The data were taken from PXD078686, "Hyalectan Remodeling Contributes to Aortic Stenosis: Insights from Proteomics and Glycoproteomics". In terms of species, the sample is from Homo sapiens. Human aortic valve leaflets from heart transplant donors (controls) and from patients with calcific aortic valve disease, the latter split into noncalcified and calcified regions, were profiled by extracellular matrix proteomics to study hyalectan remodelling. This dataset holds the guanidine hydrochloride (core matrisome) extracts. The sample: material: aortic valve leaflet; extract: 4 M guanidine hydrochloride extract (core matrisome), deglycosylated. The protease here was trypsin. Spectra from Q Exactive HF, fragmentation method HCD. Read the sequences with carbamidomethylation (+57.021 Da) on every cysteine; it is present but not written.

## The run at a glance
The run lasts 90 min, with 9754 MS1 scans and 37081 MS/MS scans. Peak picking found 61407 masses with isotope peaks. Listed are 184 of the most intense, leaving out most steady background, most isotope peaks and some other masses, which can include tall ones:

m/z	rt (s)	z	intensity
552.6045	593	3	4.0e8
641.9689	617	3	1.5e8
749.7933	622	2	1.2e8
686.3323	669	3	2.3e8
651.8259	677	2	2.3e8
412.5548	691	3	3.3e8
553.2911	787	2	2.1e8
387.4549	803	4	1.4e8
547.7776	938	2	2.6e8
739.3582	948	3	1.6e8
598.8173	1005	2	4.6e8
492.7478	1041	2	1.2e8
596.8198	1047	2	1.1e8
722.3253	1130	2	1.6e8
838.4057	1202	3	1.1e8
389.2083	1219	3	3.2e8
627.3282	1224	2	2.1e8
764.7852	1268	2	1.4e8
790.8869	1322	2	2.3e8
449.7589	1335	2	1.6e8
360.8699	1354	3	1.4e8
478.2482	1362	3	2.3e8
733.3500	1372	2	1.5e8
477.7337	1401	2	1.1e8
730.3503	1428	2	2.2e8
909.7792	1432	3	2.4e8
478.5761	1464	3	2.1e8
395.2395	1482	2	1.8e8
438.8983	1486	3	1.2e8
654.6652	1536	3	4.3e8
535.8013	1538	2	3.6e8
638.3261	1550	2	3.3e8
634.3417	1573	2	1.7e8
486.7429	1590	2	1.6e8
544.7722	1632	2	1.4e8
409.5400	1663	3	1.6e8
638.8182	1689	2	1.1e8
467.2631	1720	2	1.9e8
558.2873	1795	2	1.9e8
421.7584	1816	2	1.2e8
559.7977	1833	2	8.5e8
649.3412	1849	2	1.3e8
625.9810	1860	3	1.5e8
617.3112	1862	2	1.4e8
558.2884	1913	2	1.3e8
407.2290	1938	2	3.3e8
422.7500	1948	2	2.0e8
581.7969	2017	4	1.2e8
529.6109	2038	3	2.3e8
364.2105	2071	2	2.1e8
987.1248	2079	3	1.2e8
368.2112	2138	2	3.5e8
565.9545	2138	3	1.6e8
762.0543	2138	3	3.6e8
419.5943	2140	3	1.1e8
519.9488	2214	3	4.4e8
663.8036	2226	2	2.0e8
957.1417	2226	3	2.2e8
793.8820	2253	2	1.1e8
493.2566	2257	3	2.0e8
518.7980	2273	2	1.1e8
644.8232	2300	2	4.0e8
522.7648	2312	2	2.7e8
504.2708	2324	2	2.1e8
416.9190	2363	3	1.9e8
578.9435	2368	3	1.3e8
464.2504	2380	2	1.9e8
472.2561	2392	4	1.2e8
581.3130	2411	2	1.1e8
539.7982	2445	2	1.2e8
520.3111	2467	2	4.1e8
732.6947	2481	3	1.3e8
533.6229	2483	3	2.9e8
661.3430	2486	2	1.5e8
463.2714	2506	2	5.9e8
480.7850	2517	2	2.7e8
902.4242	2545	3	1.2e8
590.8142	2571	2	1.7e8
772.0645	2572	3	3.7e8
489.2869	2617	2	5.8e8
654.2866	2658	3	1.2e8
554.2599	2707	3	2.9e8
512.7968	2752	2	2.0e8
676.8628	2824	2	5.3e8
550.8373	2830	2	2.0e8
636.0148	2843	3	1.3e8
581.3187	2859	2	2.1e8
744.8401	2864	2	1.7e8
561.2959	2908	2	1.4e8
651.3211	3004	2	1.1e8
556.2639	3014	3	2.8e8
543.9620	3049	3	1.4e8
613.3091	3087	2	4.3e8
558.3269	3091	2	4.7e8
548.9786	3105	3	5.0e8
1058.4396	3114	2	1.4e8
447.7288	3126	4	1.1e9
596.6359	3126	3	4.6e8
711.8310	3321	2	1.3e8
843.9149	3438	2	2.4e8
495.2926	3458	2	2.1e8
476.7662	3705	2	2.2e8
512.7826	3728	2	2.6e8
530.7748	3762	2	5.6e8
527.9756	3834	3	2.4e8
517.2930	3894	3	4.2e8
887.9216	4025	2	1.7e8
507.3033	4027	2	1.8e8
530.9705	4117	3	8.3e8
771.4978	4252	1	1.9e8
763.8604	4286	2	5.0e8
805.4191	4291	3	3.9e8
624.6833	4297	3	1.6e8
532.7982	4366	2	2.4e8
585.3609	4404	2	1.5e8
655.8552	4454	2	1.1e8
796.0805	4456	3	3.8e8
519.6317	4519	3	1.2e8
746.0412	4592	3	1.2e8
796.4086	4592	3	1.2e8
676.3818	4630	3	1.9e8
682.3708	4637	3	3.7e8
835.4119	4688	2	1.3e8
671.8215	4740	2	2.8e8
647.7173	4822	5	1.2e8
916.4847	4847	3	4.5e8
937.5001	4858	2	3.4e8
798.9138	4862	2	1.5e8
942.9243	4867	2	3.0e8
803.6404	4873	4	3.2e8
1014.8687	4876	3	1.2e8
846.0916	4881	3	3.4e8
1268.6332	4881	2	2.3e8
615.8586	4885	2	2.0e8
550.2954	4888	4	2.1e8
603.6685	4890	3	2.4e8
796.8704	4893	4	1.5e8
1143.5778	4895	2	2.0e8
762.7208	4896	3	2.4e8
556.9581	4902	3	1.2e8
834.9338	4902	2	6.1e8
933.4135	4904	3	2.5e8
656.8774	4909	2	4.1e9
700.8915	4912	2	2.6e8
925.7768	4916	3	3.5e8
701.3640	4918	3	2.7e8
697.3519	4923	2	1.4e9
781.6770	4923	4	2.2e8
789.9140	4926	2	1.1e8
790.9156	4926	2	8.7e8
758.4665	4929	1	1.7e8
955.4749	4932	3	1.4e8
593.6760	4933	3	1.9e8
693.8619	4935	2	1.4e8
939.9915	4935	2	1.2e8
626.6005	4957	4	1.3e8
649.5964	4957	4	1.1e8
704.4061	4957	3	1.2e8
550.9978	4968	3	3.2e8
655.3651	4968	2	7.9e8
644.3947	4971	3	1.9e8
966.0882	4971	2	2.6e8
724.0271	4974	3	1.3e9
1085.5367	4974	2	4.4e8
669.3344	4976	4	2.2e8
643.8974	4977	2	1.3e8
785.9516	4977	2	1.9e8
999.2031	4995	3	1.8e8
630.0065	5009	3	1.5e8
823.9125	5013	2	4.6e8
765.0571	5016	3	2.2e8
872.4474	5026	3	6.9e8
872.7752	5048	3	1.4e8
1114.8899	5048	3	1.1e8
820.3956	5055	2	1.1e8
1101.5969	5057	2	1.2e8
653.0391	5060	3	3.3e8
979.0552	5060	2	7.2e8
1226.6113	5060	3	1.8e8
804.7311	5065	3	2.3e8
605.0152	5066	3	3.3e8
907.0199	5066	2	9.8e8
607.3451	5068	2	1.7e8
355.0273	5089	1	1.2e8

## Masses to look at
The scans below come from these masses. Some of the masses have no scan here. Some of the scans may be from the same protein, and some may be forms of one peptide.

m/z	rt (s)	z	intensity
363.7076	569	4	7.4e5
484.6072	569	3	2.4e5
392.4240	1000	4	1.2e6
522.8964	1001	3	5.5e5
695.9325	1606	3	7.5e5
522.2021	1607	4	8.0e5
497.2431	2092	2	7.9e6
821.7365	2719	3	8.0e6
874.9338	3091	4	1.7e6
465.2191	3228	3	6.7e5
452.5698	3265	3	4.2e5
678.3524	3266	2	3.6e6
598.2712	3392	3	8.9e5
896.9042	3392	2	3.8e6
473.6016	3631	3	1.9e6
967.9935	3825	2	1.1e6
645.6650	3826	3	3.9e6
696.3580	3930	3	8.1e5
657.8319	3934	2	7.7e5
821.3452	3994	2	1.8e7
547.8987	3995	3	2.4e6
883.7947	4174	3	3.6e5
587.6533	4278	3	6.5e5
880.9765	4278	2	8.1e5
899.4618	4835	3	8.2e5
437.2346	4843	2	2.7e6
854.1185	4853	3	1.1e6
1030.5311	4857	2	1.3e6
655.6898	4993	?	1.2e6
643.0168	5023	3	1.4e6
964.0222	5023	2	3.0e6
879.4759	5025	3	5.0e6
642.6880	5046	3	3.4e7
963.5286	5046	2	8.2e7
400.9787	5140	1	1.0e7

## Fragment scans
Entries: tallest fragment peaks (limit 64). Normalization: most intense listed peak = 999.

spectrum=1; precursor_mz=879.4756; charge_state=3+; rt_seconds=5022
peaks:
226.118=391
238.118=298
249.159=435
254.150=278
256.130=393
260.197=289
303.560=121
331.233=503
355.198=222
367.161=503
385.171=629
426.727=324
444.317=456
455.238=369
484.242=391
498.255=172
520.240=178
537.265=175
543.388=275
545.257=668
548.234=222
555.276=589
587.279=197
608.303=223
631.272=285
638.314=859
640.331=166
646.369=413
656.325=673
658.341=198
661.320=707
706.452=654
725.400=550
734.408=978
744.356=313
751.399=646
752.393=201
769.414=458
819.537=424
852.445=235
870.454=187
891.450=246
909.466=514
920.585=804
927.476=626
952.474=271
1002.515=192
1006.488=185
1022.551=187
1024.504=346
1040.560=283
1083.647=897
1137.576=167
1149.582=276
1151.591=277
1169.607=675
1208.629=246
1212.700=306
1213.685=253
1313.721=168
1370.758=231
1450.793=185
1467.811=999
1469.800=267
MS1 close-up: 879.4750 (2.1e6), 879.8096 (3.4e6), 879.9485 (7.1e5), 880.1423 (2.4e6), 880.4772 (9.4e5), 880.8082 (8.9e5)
Marked peaks:
260.197 y2+ +LK
331.233 y3+ +A
444.317 y4+ +I
543.388 y5+ +V
706.452 y6+ +Y
819.537 y7+ +I
920.585 y8+ +T
1083.647 y9+ +Y
1212.700 y10+ +E
1313.721 y11+ +T
1370.758 y12+ +G
1467.811 y13+ +P
734.408 y13++
254.150 b3+ +PGV
355.198 b4+ +T
484.242 b5+ +E
555.276 b6+ +A
656.325 b7+ +T
769.414 b8+ +I
870.454 b9+ +T
927.476 b10+ +G
1040.560 b11+ +L
1169.607 b12+ +E
1450.793 y13-NH3+
725.400 y13-H2O++
537.265 b6-H2O+
638.314 b7-H2O+
751.399 b8-H2O+
852.445 b9-H2O+
909.466 b10-H2O+
1022.551 b11-H2O+
1151.591 b12-H2O+
238.118 int(PGT-H2O)
256.130 int(PGT)
385.171 int(EPGT)
548.234 int(PGTEY)
Peptide: PGVTEATITGLEPGTEYTIYVIALK
Estimated probability: 0.99
Other possibilities: nothing close
Protein: Fibronectin (FN1, P02751)

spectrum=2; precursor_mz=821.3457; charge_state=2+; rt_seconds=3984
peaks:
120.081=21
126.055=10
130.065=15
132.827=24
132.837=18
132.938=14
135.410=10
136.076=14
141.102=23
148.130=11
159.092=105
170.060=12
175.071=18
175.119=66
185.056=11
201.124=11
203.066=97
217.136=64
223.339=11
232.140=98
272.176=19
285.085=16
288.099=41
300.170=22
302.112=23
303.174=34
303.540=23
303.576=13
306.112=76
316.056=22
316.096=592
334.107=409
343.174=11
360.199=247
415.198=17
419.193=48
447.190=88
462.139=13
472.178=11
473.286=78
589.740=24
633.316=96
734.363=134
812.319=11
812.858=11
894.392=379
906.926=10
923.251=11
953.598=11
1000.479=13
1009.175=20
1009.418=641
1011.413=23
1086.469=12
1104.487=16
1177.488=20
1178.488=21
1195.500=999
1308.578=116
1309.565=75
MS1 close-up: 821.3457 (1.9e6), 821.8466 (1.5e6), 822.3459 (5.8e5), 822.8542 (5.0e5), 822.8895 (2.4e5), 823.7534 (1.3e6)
Marked peaks:
175.119 y1+ +R
232.140 y2+ +G
303.174 y3+ +A
360.199 y4+ +G
473.286 y5+ +I
633.316 y6+ +C
734.363 y7+ +T
894.392 y8+ +C
1009.418 y9+ +D
1195.500 y10+ +W
1308.578 y11+ +I
203.066 b2+ +DS
334.107 b3+ +M
447.190 b4+ +I
343.174 y4-NH3+
1177.488 y10-H2O+
589.740 y10-NH3++
185.056 b2-H2O+
316.096 b3-H2O+
175.071 a2+
306.112 a3+
419.193 a4+
272.176 int(IW-CO)
300.170 int(IW)
302.112 int(WD)
415.198 int(IWD)
159.092 immonium W
1178.488 y10-H2O+ M+1
Peptide: DSMIWDCTCIGAGR
Estimated probability: 0.99
Other possibilities: nothing close
Protein: Fibronectin (FN1, P02751)

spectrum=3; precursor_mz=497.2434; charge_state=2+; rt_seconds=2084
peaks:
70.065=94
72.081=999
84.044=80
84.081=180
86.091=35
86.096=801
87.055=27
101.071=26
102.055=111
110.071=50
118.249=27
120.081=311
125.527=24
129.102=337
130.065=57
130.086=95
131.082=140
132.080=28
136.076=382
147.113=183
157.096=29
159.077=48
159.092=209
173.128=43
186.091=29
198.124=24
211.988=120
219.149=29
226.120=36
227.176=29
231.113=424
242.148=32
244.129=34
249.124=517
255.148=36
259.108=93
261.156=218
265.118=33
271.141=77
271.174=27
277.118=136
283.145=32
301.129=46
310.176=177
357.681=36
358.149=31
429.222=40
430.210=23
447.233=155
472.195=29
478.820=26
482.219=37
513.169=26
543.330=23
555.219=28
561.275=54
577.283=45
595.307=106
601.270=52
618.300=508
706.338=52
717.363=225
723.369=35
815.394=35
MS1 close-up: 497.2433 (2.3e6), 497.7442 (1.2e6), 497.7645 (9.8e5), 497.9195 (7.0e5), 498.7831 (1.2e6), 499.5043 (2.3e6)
Marked peaks:
147.113 y1+ +K
261.156 y2+ +N
447.233 y3+ +W
561.275 y4+ +N
618.300 y5+ +G
717.363 y6+ +V
277.118 b2+ +EF
129.102 y1-H2O+
130.086 y1-NH3+
244.129 y2-NH3+
429.222 y3-H2O+
430.210 y3-NH3+
601.270 y5-NH3+
259.108 b2-H2O+
102.055 a1+
249.124 a2+
157.096 int(VG)
271.141 int(VGN)
301.129 int(NW)
358.149 int(GNW)
472.195 int(GNWN)
72.081 immonium V
84.044 immonium E-H2O
84.081 immonium K-NH3
87.055 immonium N
120.081 immonium F
159.092 immonium W
Peptide: EFVGNWNK
Estimated probability: 0.99
Other possibilities: nothing close
Protein: Lactadherin (MFGE8, Q08431)

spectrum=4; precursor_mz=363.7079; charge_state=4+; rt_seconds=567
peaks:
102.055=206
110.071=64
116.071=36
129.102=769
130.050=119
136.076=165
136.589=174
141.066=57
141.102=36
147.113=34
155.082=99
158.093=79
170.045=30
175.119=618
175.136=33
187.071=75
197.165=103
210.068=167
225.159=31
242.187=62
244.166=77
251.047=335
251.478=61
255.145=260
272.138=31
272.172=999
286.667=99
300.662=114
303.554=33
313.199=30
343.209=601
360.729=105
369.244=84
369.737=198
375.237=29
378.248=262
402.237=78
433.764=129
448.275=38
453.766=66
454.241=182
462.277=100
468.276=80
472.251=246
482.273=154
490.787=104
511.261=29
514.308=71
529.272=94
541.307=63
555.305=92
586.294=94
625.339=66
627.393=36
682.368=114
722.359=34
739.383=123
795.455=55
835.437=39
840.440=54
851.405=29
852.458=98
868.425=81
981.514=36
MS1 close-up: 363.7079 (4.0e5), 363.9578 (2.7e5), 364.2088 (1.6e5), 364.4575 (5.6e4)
Marked peaks:
175.119 y1+ +R
272.172 y2+ +P
136.589 y2++
343.209 y3+ +A
472.251 y4+ +E
529.272 y5+ +G
586.294 y6+ +G
242.187 b2+ +KL
369.737 b7++
433.764 b8++ +Q
462.277 b9++ +G
490.787 b10++ +G
555.305 b11++ +E
158.093 y1-NH3+
255.145 y2-NH3+
454.241 y4-H2O+
511.261 y5-H2O+
225.159 b2-NH3+
141.102 b3-H2O++
360.729 b7-H2O++
453.766 b9-NH3++
482.273 b10-NH3++
187.071 int(GE)
313.199 int(GVR)
102.055 immonium E
Peptide: KLGVRPSQGGEAPR
Estimated probability: 0.99
Other possibilities: nothing close
Protein: Fibronectin (FN1, P02751)

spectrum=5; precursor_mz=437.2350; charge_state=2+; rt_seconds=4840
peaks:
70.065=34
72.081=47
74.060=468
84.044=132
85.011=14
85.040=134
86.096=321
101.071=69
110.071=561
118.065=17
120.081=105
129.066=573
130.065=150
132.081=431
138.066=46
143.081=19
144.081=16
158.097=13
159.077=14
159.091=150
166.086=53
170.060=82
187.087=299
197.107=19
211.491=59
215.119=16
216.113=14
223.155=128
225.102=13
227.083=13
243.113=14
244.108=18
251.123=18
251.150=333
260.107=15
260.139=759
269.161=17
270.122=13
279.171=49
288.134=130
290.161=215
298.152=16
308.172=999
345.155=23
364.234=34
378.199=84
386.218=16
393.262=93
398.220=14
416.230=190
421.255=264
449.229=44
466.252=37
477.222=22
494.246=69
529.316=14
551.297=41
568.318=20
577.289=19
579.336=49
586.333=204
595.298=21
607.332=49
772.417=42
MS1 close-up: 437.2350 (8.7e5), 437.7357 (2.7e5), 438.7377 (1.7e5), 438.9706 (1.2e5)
Marked peaks:
166.086 y1+ +F
279.171 y2+ +L
416.230 y3+ +H
529.316 y4+ +L
586.333 y5+ +G
772.417 y6+ +W
288.134 b2+ +TW
345.155 b3+ +G
595.298 b5+ +LH
298.152 b5++
398.220 y3-H2O+
270.122 b2-H2O+
577.289 b5-H2O+
74.060 a1+
260.139 a2+
308.172 int(GLH)
364.234 int(LHL)
421.255 int(GLHL)
86.096 immonium L/I
110.071 immonium H
120.081 immonium F
159.091 immonium W
Peptide: TWGLHLF
Estimated probability: 0.90
Other possibilities: nothing close
Protein: Lactadherin (MFGE8, Q08431)

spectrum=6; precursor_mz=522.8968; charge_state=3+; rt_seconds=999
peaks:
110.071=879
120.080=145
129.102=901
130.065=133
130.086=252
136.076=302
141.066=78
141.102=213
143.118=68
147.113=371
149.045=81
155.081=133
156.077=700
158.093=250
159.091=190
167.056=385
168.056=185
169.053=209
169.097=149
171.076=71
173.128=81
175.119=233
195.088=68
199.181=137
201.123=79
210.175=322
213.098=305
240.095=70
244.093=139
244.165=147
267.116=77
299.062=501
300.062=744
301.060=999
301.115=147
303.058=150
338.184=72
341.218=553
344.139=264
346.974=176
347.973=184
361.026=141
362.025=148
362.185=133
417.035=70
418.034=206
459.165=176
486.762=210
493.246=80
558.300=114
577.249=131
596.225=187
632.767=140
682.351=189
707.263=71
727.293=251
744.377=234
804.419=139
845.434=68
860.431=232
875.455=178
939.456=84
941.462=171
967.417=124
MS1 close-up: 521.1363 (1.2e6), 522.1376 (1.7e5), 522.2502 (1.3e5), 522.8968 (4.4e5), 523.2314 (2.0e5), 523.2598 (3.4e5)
Marked peaks:
156.077 y1+ +H
213.098 y2+ +G
344.139 y3+ +M
459.165 y4+ +D
596.225 y5+ +H
577.249 y9++
727.293 y12++ +GDQ
195.088 y2-H2O+
707.263 y6-NH3+
632.767 y10-NH3++
143.118 a2+
301.115 int(GDQ)
110.071 immonium H
159.091 immonium W
Peptide: IGDQWDKQHDMGH
Estimated probability: 0.99
Other possibilities: nothing close
Protein: Fibronectin (FN1, P02751)

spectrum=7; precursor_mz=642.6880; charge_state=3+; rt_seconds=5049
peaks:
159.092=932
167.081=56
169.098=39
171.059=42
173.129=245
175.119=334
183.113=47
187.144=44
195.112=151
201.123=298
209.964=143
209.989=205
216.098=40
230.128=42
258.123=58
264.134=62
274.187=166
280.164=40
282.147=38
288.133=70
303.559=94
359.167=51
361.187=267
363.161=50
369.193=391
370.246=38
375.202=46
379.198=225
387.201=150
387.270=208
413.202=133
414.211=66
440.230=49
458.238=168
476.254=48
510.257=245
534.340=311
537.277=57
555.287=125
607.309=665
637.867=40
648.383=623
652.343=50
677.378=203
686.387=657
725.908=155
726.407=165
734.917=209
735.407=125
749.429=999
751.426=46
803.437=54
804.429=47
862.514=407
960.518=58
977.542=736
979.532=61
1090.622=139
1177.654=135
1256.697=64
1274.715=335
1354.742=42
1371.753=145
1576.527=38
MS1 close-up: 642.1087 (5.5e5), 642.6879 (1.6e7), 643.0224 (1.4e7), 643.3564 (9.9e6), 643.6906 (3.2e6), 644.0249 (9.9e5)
Marked peaks:
175.119 y1+ +R
274.187 y2+ +V
387.270 y3+ +L
534.340 y4+ +F
648.383 y5+ +N
749.429 y6+ +T
862.514 y7+ +L
977.542 y8+ +D
1090.622 y9+ +I
1177.654 y10+ +S
1274.715 y11+ +P
637.867 y11++
1371.753 y12+ +P
686.387 y12++
734.917 y13++ +P
201.123 b2+ +VT
387.201 b3+ +W
458.238 b4+ +A
555.287 b5+ +P
652.343 b6+ +P
370.246 y3-NH3+
960.518 y8-NH3+
1256.697 y11-H2O+
1354.742 y12-NH3+
677.378 y12-H2O++
725.908 y13-H2O++
726.407 y13-NH3++
183.113 b2-H2O+
369.193 b3-H2O+
440.230 b4-H2O+
537.277 b5-H2O+
173.129 a2+
169.098 int(AP)
195.112 int(PP)
216.098 int(TN)
230.128 int(WA-CO)
258.123 int(WA)
264.134 int(PPS-H2O)
282.147 int(PPS)
288.133 int(TW)
375.202 int(NFL)
379.198 int(PPPS)
413.202 int(PSID)
510.257 int(PPSID)
607.309 int(PPPSID)
159.092 immonium W
Peptide: VTWAPPPSIDLTNFLVR
Estimated probability: 0.99
Other possibilities: nothing close
Protein: Fibronectin (FN1, P02751)

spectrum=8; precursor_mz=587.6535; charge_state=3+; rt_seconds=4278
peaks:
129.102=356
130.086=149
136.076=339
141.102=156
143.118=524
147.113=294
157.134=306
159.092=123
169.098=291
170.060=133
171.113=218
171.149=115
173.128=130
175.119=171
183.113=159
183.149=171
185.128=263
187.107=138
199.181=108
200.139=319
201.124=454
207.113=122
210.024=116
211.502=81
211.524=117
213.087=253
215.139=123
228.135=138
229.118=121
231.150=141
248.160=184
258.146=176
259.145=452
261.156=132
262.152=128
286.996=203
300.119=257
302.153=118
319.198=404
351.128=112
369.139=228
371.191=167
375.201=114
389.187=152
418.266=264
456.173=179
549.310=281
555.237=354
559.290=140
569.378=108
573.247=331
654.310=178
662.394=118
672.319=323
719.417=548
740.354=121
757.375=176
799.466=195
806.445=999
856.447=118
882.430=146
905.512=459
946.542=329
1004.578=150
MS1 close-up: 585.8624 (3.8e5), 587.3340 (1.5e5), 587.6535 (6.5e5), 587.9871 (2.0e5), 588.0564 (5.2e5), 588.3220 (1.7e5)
Marked peaks:
147.113 y1+ +K
248.160 y2+ +T
319.198 y3+ +A
418.266 y4+ +V
549.310 y5+ +M
662.394 y6+ +L
719.417 y7+ +G
806.445 y8+ +S
905.512 y9+ +V
1004.578 y10+ +V
185.128 b2+ +LA
757.375 b8+
856.447 b9+ +V
129.102 y1-H2O+
130.086 y1-NH3+
201.124 y4-NH3++
157.134 a2+
258.146 int(SGL)
300.119 int(PDS)
302.153 int(GLM)
389.187 int(SGLM)
Peptide: LAPDSSSVVVSGLMVATK
Estimated probability: 0.99
Other possibilities: nothing close
Protein: Fibronectin (FN1, P02751)

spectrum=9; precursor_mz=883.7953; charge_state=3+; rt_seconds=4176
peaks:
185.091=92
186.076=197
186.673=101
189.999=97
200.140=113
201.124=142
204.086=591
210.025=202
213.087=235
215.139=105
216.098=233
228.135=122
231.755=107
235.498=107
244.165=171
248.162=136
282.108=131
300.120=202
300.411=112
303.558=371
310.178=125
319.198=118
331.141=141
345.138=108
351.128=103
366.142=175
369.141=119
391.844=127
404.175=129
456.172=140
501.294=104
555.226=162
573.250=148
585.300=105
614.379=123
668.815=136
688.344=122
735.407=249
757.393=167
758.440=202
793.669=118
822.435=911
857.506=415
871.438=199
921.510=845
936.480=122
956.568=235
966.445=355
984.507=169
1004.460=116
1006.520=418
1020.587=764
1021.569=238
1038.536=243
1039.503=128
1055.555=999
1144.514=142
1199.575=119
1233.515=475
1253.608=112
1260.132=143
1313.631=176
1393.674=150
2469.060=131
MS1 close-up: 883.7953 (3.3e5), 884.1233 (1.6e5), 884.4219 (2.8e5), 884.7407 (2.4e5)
Marked peaks:
248.162 y2+ +TK
319.198 y3+ +A
735.407 y7+
822.435 y8+ +S
921.510 y9+ +V
1020.587 y10+ +V
757.393 b7+
871.438 b8+ +N
984.507 b9+ +L
1055.555 b10+ +A
201.124 y4-NH3++
758.440 y8-CH4SO+
857.506 y9-CH4SO+
1038.536 b10-NH3+
228.135 a3+
282.108 int(PDS-H2O)
300.120 int(PDS)
573.250 int(PDSSSV)
Peptide: TGPMKEINLAPDSSSVVVSGLM(ox)VATK with an M+2 precursor
Estimated probability: 0.90
Other possibilities: nothing close
Protein: Fibronectin (FN1, P02751)

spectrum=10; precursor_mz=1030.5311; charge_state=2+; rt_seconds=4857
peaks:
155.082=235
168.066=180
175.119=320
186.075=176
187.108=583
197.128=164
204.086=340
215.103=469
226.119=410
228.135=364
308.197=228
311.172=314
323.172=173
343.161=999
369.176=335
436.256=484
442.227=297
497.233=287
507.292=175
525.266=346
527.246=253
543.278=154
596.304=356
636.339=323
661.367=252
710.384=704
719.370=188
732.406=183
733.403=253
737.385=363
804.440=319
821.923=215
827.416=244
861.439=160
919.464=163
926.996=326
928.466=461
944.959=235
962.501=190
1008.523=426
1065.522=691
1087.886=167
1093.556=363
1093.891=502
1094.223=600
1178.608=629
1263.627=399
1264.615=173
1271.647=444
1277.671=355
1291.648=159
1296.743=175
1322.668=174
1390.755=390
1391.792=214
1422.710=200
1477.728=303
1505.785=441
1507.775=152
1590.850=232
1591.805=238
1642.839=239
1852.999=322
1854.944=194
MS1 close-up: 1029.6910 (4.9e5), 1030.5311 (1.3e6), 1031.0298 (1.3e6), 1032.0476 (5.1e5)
Marked peaks:
636.339 y5+
733.403 y6+ +P
804.440 y7+ +A
919.464 y8+ +D
1291.648 y12+
1477.728 y14+ +DA
Peptide: SSPVVIDASTAIDAPSNLRF
Estimated probability: 0.75
Other possibilities: GPPGPYGRPGYKGEIGFPGR with an M+1 precursor (confidence 0.10)
The evidence is split between these peptides.
Protein: Fibronectin (FN1, P02751), if the peptide is right

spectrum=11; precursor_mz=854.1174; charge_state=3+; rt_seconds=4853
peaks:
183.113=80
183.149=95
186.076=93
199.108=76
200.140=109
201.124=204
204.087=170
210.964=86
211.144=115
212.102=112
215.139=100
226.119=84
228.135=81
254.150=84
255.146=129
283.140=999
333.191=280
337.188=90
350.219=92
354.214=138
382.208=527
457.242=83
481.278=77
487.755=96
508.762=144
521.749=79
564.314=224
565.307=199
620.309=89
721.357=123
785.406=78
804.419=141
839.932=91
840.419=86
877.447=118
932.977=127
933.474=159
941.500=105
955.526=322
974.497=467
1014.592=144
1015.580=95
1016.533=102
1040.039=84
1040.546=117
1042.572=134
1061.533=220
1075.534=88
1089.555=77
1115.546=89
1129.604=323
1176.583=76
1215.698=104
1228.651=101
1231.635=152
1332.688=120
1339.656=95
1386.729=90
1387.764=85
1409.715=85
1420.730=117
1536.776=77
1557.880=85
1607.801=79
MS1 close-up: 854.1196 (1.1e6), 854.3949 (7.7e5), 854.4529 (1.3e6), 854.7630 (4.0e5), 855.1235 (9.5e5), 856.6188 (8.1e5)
Marked peaks:
457.242 y3+ +YFK
620.309 y4+ +Y
721.357 y5+ +T
877.447 y7+ +GV
974.497 y8+ +P
487.755 y8++
1061.533 y9+ +S
1231.635 y11+ +GL
1332.688 y12+ +T
211.144 b2+ +LP
1129.604 b10+
565.307 b10++
1386.729 b13+ +VTG
183.149 a2+
254.150 int(PGV)
Peptide: LPISRNTFAEVTGLSPGVTYYFK
Estimated probability: 0.99
Other possibilities: nothing close
Protein: Fibronectin (FN1, P02751)

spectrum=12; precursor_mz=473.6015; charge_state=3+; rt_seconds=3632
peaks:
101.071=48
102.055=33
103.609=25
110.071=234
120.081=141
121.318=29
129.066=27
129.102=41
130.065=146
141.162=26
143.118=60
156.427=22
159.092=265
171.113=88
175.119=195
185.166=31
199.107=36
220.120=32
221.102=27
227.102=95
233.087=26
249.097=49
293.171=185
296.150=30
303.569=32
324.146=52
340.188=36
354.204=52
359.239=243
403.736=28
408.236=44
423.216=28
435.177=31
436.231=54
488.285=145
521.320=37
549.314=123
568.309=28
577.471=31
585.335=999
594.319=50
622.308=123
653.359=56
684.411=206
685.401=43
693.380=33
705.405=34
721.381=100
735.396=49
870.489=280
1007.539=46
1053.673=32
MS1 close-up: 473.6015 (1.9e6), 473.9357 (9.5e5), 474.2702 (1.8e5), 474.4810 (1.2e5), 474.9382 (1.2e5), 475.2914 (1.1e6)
Marked peaks:
175.119 y1+ +R
359.239 y3+ +LA
488.285 y4+ +E
585.335 y5+ +P
293.171 y5++
684.411 y6+ +V
870.489 y7+ +W
1007.539 y8+ +H
568.309 y9++ +Q
653.359 y11++ +GL
171.113 b2+ +LG
549.314 b5+ +LQH
735.396 b6+ +W
143.118 a2+
521.320 a5+
199.107 int(PE-CO)
227.102 int(PE)
296.150 int(HW-CO)
324.146 int(HW)
340.188 int(PEL)
423.216 int(HWV)
436.231 int(GLQH)
101.071 immonium Q
102.055 immonium E
110.071 immonium H
159.092 immonium W
Peptide: LGLQHWVPELAR
Estimated probability: 0.99
Other possibilities: nothing close
Protein: Lactadherin (MFGE8, Q08431)

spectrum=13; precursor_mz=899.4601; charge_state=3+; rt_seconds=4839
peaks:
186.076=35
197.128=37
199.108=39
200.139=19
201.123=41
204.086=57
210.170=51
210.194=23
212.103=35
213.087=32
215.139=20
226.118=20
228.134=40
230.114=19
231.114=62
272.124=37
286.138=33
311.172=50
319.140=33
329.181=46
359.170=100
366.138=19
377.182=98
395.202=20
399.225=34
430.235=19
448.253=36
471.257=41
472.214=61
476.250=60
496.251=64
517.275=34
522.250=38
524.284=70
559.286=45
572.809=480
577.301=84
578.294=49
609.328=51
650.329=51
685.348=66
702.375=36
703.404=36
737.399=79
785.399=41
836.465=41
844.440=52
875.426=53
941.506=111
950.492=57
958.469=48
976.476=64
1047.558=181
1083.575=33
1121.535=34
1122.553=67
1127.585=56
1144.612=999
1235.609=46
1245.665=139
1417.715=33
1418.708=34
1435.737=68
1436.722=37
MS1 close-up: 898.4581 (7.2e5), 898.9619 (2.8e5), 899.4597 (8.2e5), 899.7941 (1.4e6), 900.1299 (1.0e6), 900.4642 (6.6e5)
Marked peaks:
395.202 y3+ +GYR
496.251 y4+ +T
609.328 y5+ +L
737.399 y6+ +Q
836.465 y7+ +V
950.492 y8+ +N
1047.558 y9+ +P
524.284 y9++
1144.612 y10+ +P
572.809 y10++
1245.665 y11+ +T
1435.737 y12+ +W(kyn)
377.182 b3+ +FTQ
476.250 b4+ +V
577.301 b5+ +T
1127.585 y10-NH3+
1417.715 y12-H2O+
1418.708 y12-NH3+
231.114 b2-H2O+
359.170 b3-H2O+
559.286 b5-H2O+
448.253 a4+
197.128 int(LT-H2O)
199.108 int(TP)
200.139 int(QV-CO)
201.123 int(VT)
212.103 int(PN)
215.139 int(LT)
228.134 int(QV)
230.114 int(TQ)
286.138 int(PTS)
311.172 int(PNV)
319.140 int(QW(kyn))
329.181 int(TQV)
399.225 int(VTPT)
Peptide: FTQVTPTSLSAQW(kyn)TPPNVQLTGYR
Estimated probability: 0.90
Other possibilities: nothing close
Protein: Fibronectin (FN1, P02751)

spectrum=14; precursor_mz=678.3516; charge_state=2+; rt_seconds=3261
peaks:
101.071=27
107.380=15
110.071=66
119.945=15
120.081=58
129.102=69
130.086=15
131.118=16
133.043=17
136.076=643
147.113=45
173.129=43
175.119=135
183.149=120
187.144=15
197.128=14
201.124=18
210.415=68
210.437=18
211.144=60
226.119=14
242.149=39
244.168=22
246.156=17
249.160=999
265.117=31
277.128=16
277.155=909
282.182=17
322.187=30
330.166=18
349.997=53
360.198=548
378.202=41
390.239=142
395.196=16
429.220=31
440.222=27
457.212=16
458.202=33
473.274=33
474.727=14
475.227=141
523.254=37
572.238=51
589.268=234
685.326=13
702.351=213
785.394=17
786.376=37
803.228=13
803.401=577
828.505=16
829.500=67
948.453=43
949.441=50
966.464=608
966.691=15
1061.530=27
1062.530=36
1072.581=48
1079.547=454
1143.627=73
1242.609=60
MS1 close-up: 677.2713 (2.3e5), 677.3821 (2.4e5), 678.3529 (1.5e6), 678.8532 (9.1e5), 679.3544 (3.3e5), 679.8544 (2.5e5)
Marked peaks:
175.119 y1+ +R
246.156 y2+ +A
360.198 y3+ +N
475.227 y4+ +D
589.268 y5+ +N
702.351 y6+ +L
803.401 y7+ +T
966.464 y8+ +Y
1079.547 y9+ +L
1242.609 y10+ +Y
277.155 b2+ +IY
390.239 b3+ +L
457.212 y4-H2O+
458.202 y4-NH3+
572.238 y5-NH3+
685.326 y6-NH3+
785.394 y7-H2O+
786.376 y7-NH3+
948.453 y8-H2O+
949.441 y8-NH3+
474.727 y8-H2O++
1061.530 y9-H2O+
1062.530 y9-NH3+
249.160 a2+
265.117 int(YT)
378.202 int(LYT)
136.076 immonium Y
Peptide: IYLYTLNDNAR
Estimated probability: 0.99
Other possibilities: nothing close
Protein: Fibronectin (FN1, P02751)

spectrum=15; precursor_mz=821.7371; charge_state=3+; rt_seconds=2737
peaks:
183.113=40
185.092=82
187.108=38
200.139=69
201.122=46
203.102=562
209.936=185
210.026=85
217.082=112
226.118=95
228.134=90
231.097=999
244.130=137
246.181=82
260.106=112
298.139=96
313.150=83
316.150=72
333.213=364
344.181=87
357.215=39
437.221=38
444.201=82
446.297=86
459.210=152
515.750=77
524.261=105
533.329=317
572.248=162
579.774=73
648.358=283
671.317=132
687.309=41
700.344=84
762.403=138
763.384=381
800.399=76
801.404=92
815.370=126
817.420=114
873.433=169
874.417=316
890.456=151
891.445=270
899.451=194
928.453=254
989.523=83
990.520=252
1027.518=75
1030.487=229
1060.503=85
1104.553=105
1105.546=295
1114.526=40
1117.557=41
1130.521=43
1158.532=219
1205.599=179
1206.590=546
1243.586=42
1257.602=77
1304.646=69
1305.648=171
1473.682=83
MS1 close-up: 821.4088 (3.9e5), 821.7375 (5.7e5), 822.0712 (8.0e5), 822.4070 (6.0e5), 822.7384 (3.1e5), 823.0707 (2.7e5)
Marked peaks:
246.181 y2+ +VK
333.213 y3+ +S
446.297 y4+ +I
533.329 y5+ +S
648.358 y6+ +N(deam)
763.384 y7+ +D
891.445 y8+ +Q
990.520 y9+ +V
1105.546 y10+ +D
1206.590 y11+ +T
1305.648 y12+ +V
1060.503 y19++
231.097 b2+ +TE
344.181 b3+ +I
459.210 b4+ +D
899.451 b8+
1030.487 b9+ +M
515.750 b9++
1158.532 b10+ +Q
579.774 b10++
1257.602 b11+ +V
1473.682 b13+ +TD
873.433 y8-H2O+
874.417 y8-NH3+
437.221 y8-H2O++
671.317 b12-NH3++
203.102 a2+
183.113 int(VT-H2O)
185.092 int(PS)
187.108 int(SV)
200.139 int(QV-CO)
201.122 int(VT)
217.082 int(TD)
228.134 int(QV)
244.130 int(DK)
260.106 int(QM)
298.139 int(VTD-H2O)
313.150 int(PSQ)
316.150 int(VTD)
357.215 int(IDK)
572.248 int(PSQMQ)
Peptide: TEIDKPSQMQVTDVQDN(deam)SISVK
Estimated probability: 0.99
Other possibilities: nothing close
Protein: Fibronectin (FN1, P02751)

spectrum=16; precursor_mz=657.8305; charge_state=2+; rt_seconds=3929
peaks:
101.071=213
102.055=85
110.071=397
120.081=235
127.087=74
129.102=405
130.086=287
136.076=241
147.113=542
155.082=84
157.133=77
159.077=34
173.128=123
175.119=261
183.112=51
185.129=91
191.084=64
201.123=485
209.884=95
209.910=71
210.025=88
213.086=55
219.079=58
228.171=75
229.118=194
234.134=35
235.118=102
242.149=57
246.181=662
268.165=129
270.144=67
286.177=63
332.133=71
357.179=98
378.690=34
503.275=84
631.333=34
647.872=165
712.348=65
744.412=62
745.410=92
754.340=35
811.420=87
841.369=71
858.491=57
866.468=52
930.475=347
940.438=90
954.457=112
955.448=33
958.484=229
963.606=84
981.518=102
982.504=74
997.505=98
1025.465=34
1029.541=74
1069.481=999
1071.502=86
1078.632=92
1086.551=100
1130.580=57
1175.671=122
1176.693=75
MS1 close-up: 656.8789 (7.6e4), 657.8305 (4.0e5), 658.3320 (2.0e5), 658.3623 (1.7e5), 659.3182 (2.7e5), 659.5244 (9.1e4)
Marked peaks: -
Peptide: not identified

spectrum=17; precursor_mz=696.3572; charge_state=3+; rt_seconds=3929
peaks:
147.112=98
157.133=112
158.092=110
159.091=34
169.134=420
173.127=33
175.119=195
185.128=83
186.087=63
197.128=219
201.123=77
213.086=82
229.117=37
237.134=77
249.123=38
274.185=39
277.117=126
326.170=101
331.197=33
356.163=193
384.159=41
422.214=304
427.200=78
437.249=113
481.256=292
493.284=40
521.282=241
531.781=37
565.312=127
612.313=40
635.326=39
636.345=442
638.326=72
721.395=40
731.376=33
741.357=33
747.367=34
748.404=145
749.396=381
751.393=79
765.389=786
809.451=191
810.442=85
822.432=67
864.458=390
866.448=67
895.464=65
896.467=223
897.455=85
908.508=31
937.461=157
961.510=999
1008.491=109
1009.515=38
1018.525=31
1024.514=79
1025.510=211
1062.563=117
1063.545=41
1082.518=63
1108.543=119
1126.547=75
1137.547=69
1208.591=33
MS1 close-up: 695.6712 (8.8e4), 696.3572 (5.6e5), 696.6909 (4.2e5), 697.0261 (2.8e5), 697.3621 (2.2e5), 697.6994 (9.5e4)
Marked peaks:
175.119 y1+ +R
274.185 y2+ +V
437.249 y3+ +Y
565.312 y4+ +Q
636.345 y5+ +A
765.389 y6+ +E
864.458 y7+ +V
961.510 y8+ +P
481.256 y8++
1062.563 y9+ +T
531.781 y9++
186.087 b2+ +NA
422.214 b4+ +VH
521.282 b5+ +V
749.396 b7+ +N(deam)L
896.467 b8+ +F
1025.510 b9+ +E
1126.547 b10+ +T
612.313 b11++ +P
747.367 y6-H2O+
731.376 b7-H2O+
1008.491 b9-NH3+
1108.543 b10-H2O+
158.092 a2+
493.284 a5+
721.395 a7+
169.134 int(PV-CO)
197.128 int(PV)
201.123 int(N(deam)L-CO)
229.117 int(N(deam)L)
237.134 int(VH)
249.123 int(FE-CO)
277.117 int(FE)
326.170 int(PVE)
Peptide: NAVHVN(deam)LFETPVEAQYVR
Estimated probability: 0.65
Other possibilities: nothing close
Protein: Lactadherin (MFGE8, Q08431), if the peptide is right

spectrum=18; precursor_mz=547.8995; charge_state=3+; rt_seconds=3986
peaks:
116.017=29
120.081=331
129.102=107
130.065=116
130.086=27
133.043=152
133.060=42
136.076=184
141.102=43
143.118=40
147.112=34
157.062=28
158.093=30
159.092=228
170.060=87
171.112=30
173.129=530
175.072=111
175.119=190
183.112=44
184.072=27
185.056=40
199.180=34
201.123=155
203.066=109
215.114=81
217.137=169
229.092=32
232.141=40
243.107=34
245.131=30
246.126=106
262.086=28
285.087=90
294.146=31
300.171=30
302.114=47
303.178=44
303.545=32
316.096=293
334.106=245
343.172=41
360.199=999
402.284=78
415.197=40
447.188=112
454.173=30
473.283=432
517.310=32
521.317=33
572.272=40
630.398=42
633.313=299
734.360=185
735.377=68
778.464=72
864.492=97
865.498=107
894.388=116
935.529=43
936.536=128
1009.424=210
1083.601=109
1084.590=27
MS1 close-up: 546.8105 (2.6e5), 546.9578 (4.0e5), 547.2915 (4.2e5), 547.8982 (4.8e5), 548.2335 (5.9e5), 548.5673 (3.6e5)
The same neutral mass as scan 2, at another charge and at about the same time. Recurring here: that scan's y2+, y3+, y4+, y5+, y6+, y7+, y8+ and y9+.
Marked peaks:
175.119 y1+ +R
232.141 y2+ +G
303.178 y3+ +A
360.199 y4+ +G
473.283 y5+ +I
633.313 y6+ +C
734.360 y7+ +T
894.388 y8+ +C
1009.424 y9+ +D
203.066 b2+ +DS
334.106 b3+ +M
447.188 b4+ +I
158.093 y1-NH3+
215.114 y2-NH3+
343.172 y4-NH3+
185.056 b2-H2O+
316.096 b3-H2O+
175.072 a2+
143.118 int(IG-CO)
171.112 int(IG)
217.137 int(MI-CO)
245.131 int(MI)
262.086 int(CT)
300.171 int(IW)
302.114 int(WD)
415.197 int(IWD)
133.043 immonium C(cam)
159.092 immonium W
Peptide: DSMIWDCTCIGAGR
Estimated probability: 0.99
Other possibilities: nothing close
Protein: Fibronectin (FN1, P02751)

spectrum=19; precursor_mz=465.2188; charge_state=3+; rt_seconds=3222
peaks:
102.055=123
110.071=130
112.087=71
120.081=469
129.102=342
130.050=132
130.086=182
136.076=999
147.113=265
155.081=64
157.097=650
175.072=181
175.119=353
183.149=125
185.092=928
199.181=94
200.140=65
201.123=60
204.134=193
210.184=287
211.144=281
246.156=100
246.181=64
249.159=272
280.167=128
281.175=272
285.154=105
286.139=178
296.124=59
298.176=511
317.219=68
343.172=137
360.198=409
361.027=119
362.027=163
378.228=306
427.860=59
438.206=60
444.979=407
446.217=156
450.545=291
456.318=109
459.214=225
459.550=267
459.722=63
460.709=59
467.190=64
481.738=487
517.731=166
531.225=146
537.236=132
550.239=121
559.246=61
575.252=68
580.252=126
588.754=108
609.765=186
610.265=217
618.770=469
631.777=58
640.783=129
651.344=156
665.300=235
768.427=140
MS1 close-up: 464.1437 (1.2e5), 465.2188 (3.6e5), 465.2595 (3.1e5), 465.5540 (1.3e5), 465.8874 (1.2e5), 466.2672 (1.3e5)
Marked peaks:
175.119 y1+ +R
246.156 y2+ +A
360.198 y3+ +N
559.246 y9++
640.783 y10++ +Y
343.172 y3-NH3+
631.777 y10-H2O++
249.159 a2+
459.214 precursor-H2O+++
112.087 immonium R-NH3
136.076 immonium Y
459.550 precursor-H2O+++ M+1
Peptide: IYLYTLNDNAR and a calcium ion in place of two protons (+37.947 Da), position not fixed by the fragments
Estimated probability: 0.45
Other possibilities: nothing close
Protein: Fibronectin (FN1, P02751), if the peptide is right

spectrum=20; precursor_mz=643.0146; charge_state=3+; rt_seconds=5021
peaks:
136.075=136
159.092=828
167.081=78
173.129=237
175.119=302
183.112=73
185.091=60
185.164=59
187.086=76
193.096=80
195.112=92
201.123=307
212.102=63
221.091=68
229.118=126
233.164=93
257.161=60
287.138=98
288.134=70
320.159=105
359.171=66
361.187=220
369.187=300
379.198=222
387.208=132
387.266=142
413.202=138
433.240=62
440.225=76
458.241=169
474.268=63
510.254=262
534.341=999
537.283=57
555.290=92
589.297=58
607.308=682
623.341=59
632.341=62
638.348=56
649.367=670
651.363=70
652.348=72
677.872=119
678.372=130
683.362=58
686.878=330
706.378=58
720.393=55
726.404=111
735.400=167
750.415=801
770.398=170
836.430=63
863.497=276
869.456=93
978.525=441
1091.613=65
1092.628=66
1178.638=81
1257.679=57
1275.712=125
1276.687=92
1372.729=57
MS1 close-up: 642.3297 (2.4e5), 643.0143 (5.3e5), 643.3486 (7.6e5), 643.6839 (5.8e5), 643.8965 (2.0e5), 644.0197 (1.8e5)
Relative to scan 7, this peptide measures about 0.98 Da heavier. The peaks in common include that scan's b2+, b3+, b4+, b5+, b6+, y1+, y3+ and y4+. Moved by the same mass: that scan's y5+ to 649.367, y6+ to 750.415, y7+ to 863.497, y8+ to 978.525, y9+ to 1091.613.
Marked peaks:
175.119 y1+ +R
387.266 y3+ +LV
534.341 y4+ +F
649.367 y5+ +N(deam)
750.415 y6+ +T
863.497 y7+ +L
978.525 y8+ +D
1091.613 y9+ +I
1178.638 y10+ +S
1275.712 y11+ +P
638.348 y11++
1372.729 y12+ +P
686.878 y12++
735.400 y13++ +P
201.123 b2+ +VT
387.208 b3+ +W
458.241 b4+ +A
555.290 b5+ +P
652.348 b6+ +P
836.430 b8+ +PS
257.161 y2-NH3+
632.341 y5-NH3+
1257.679 y11-H2O+
677.872 y12-H2O++
678.372 y12-NH3++
726.404 y13-H2O++
183.112 b2-H2O+
369.187 b3-H2O+
440.225 b4-H2O+
537.283 b5-H2O+
173.129 a2+
167.081 int(PS-H2O)
185.091 int(PS)
195.112 int(PP)
229.118 int(ID)
288.134 int(TW)
359.171 int(TWA)
379.198 int(PPPS)
413.202 int(PSID)
510.254 int(PPSID)
607.308 int(PPPSID)
623.341 int(PPSIDL)
159.092 immonium W
Peptide: VTWAPPPSIDLTN(deam)FLVR
Estimated probability: 0.99
Other possibilities: nothing close
Protein: Fibronectin (FN1, P02751)

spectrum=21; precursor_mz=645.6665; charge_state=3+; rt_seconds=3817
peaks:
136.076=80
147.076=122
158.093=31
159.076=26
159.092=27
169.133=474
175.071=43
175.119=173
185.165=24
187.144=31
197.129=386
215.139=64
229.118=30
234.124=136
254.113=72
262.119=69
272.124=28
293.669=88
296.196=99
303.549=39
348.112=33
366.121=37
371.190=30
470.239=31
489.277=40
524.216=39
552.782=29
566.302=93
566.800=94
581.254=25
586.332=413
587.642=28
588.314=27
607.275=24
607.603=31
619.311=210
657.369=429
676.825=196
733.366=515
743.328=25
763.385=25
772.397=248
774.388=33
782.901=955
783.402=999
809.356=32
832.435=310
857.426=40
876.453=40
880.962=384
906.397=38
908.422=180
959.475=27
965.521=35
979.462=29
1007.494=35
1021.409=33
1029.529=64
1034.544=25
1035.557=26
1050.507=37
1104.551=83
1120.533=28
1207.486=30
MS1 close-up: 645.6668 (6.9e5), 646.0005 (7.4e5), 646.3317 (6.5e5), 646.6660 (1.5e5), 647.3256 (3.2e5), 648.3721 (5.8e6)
Marked peaks:
175.119 y1+ +R
489.277 y4+ +SNL
586.332 y5+ +P
293.669 y5++
657.369 y6+ +A
772.397 y7+ +D
676.825 y13++
733.366 y14++ +I
782.901 y15++ +V
832.435 y16++ +V
880.962 y17++ +P
587.642 y17+++
175.071 b2+ +SS
272.124 b3+ +P
371.190 b4+ +V
979.462 b10+
1050.507 b11+ +A
158.093 y1-NH3+
774.388 y15-NH3++
254.113 b3-H2O+
147.076 a2+
159.076 int(AS)
169.133 int(PV-CO)
197.129 int(PV)
229.118 int(ID)
296.196 int(PVV)
783.402 y15++ M+1
Peptide: SSPVVIDASTAIDAPSNLR plus a sodium ion in place of a proton (+21.982 Da), site not determined
Estimated probability: 0.90
Other possibilities: nothing close
Protein: Fibronectin (FN1, P02751)

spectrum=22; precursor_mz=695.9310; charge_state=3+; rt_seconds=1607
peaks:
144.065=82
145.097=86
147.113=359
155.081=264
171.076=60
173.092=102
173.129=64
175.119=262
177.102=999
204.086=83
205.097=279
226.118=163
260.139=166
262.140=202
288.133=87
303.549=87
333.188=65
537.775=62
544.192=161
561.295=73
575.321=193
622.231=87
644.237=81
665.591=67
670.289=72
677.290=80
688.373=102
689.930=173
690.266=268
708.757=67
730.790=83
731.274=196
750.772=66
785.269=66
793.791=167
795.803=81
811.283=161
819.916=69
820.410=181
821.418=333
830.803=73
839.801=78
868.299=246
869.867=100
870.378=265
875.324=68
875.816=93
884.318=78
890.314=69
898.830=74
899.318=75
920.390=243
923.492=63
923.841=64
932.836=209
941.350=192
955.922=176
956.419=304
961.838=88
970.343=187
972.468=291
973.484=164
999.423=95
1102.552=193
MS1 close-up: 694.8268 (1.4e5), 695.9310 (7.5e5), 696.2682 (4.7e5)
Marked peaks:
147.113 y1+ +K
262.140 y2+ +D
670.289 y5+ +TCF
999.423 y8+ +AEE
884.318 y14++
941.350 y15++ +N
205.097 b2+ +GF
544.192 b9++
644.237 b11++ +AE
708.757 b12++ +E
970.343 b16++
795.803 y13-NH3++
875.324 y14-H2O++
875.816 y14-NH3++
932.836 y15-NH3++
750.772 b13-NH3++
961.838 b16-NH3++
177.102 a2+
689.930 precursor-H2O+++
690.266 precursor-NH3+++
Peptide: GFNCESKPEAEETCFDK plus a calcium ion in place of two protons (+37.947 Da), site not determined
Estimated probability: 0.90
Other possibilities: nothing close
Protein: Fibronectin (FN1, P02751)

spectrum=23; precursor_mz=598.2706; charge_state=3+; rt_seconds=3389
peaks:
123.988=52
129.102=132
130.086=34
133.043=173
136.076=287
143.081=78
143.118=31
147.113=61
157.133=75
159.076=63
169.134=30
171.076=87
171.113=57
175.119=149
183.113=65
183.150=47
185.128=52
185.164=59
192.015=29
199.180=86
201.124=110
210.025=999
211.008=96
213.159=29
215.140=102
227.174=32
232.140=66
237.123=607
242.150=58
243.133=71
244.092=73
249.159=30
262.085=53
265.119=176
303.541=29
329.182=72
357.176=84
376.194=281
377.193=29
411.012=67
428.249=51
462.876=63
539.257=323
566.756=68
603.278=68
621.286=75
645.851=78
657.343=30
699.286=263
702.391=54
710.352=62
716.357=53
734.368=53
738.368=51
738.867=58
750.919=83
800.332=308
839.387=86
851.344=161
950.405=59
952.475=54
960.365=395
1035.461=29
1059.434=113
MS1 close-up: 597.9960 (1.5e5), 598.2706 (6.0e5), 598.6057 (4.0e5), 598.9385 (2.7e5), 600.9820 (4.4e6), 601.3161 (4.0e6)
Marked peaks:
175.119 y1+ +R
376.194 y4+ +GGS
539.257 y5+ +Y
699.286 y6+ +C
800.332 y7+ +T
960.365 y8+ +C
1059.434 y9+ +V
265.119 b2+ +TY
621.286 b6+
734.368 b7+ +L
603.278 b6-H2O+
716.357 b7-H2O+
237.123 a2+
143.118 int(LG-CO)
157.133 int(AL-CO)
171.113 int(LG)
185.128 int(AL)
185.164 int(LV-CO)
213.159 int(LV)
244.092 int(GN(deam)A)
262.085 int(CT)
357.176 int(LGN(deam)A)
133.043 immonium C(cam)
136.076 immonium Y
Peptide: TYLGN(deam)ALVCTCYGGSR
Estimated probability: 0.95
Other possibilities: nothing close
Protein: Fibronectin (FN1, P02751)

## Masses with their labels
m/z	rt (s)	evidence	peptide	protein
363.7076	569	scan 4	KLGVRPSQGGEAPR	FN1
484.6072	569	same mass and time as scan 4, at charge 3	KLGVRPSQGGEAPR	FN1
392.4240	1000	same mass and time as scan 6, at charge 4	IGDQWDKQHDMGH	FN1
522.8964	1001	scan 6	IGDQWDKQHDMGH	FN1
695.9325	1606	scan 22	GFNCESKPEAEETCFDK plus a calcium ion in place of two protons (+37.947 Da), site not determined	FN1
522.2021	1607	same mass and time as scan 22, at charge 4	GFNCESKPEAEETCFDK with a calcium ion in place of two protons (+37.947 Da); the site is not settled	FN1
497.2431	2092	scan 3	EFVGNWNK	MFGE8
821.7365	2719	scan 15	TEIDKPSQMQVTDVQDN(deam)SISVK	FN1
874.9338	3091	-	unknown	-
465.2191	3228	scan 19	IYLYTLNDNAR + a calcium ion in place of two protons (+37.947 Da) (site open) (only a guess)	FN1, if the peptide is right
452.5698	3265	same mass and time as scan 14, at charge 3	IYLYTLNDNAR	FN1
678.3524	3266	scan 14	IYLYTLNDNAR	FN1
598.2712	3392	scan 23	TYLGN(deam)ALVCTCYGGSR	FN1
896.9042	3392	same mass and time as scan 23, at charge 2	TYLGN(deam)ALVCTCYGGSR	FN1
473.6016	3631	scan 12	LGLQHWVPELAR	MFGE8
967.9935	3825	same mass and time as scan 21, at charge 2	SSPVVIDASTAIDAPSNLR with a sodium ion in place of a proton (+21.982 Da) (unlocalised)	FN1
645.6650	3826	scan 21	SSPVVIDASTAIDAPSNLR, carrying a sodium ion in place of a proton (+21.982 Da) at an undetermined site	FN1
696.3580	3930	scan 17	NAVHVN(deam)LFETPVEAQYVR (uncertain)	MFGE8, if the peptide is right
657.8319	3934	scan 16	unknown	-
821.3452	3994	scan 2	DSMIWDCTCIGAGR	FN1
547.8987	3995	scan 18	DSMIWDCTCIGAGR	FN1
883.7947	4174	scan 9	TGPMKEINLAPDSSSVVVSGLM(ox)VATK with an M+2 precursor	FN1
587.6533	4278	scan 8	LAPDSSSVVVSGLMVATK	FN1
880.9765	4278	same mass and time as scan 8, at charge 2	LAPDSSSVVVSGLMVATK	FN1
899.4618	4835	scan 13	FTQVTPTSLSAQW(kyn)TPPNVQLTGYR	FN1
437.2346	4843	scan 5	TWGLHLF	MFGE8
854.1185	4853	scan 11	LPISRNTFAEVTGLSPGVTYYFK	FN1
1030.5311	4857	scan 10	SSPVVIDASTAIDAPSNLRF (uncertain)	FN1, if the peptide is right
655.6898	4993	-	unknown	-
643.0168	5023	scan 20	VTWAPPPSIDLTN(deam)FLVR	FN1
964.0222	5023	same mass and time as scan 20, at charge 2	VTWAPPPSIDLTN(deam)FLVR	FN1
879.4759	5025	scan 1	PGVTEATITGLEPGTEYTIYVIALK	FN1
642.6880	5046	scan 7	VTWAPPPSIDLTNFLVR	FN1
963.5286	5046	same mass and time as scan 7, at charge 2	VTWAPPPSIDLTNFLVR	FN1
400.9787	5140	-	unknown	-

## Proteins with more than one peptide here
- Scans 1, 2, 4, 6, 7, 8, 9, 11, 13, 14, 15, 18, 20, 21, 22 and 23: 14 peptides of Fibronectin (FN1, P02751). These scans cover residues 68-100, 117-130, 480-492, 954-976, 1116-1129, 1376-1392, 1631-1652, 1821-1844, 1853-1878, 1972-2001 and 2044-2068 of its 2477 residues. Scans 10 and 19 may belong here too.
- Scans 3, 5 and 12: 3 peptides of Lactadherin (MFGE8, Q08431). These scans cover residues 96-107, 181-188 and 254-260 of its 387 residues. Scan 17 may belong here too.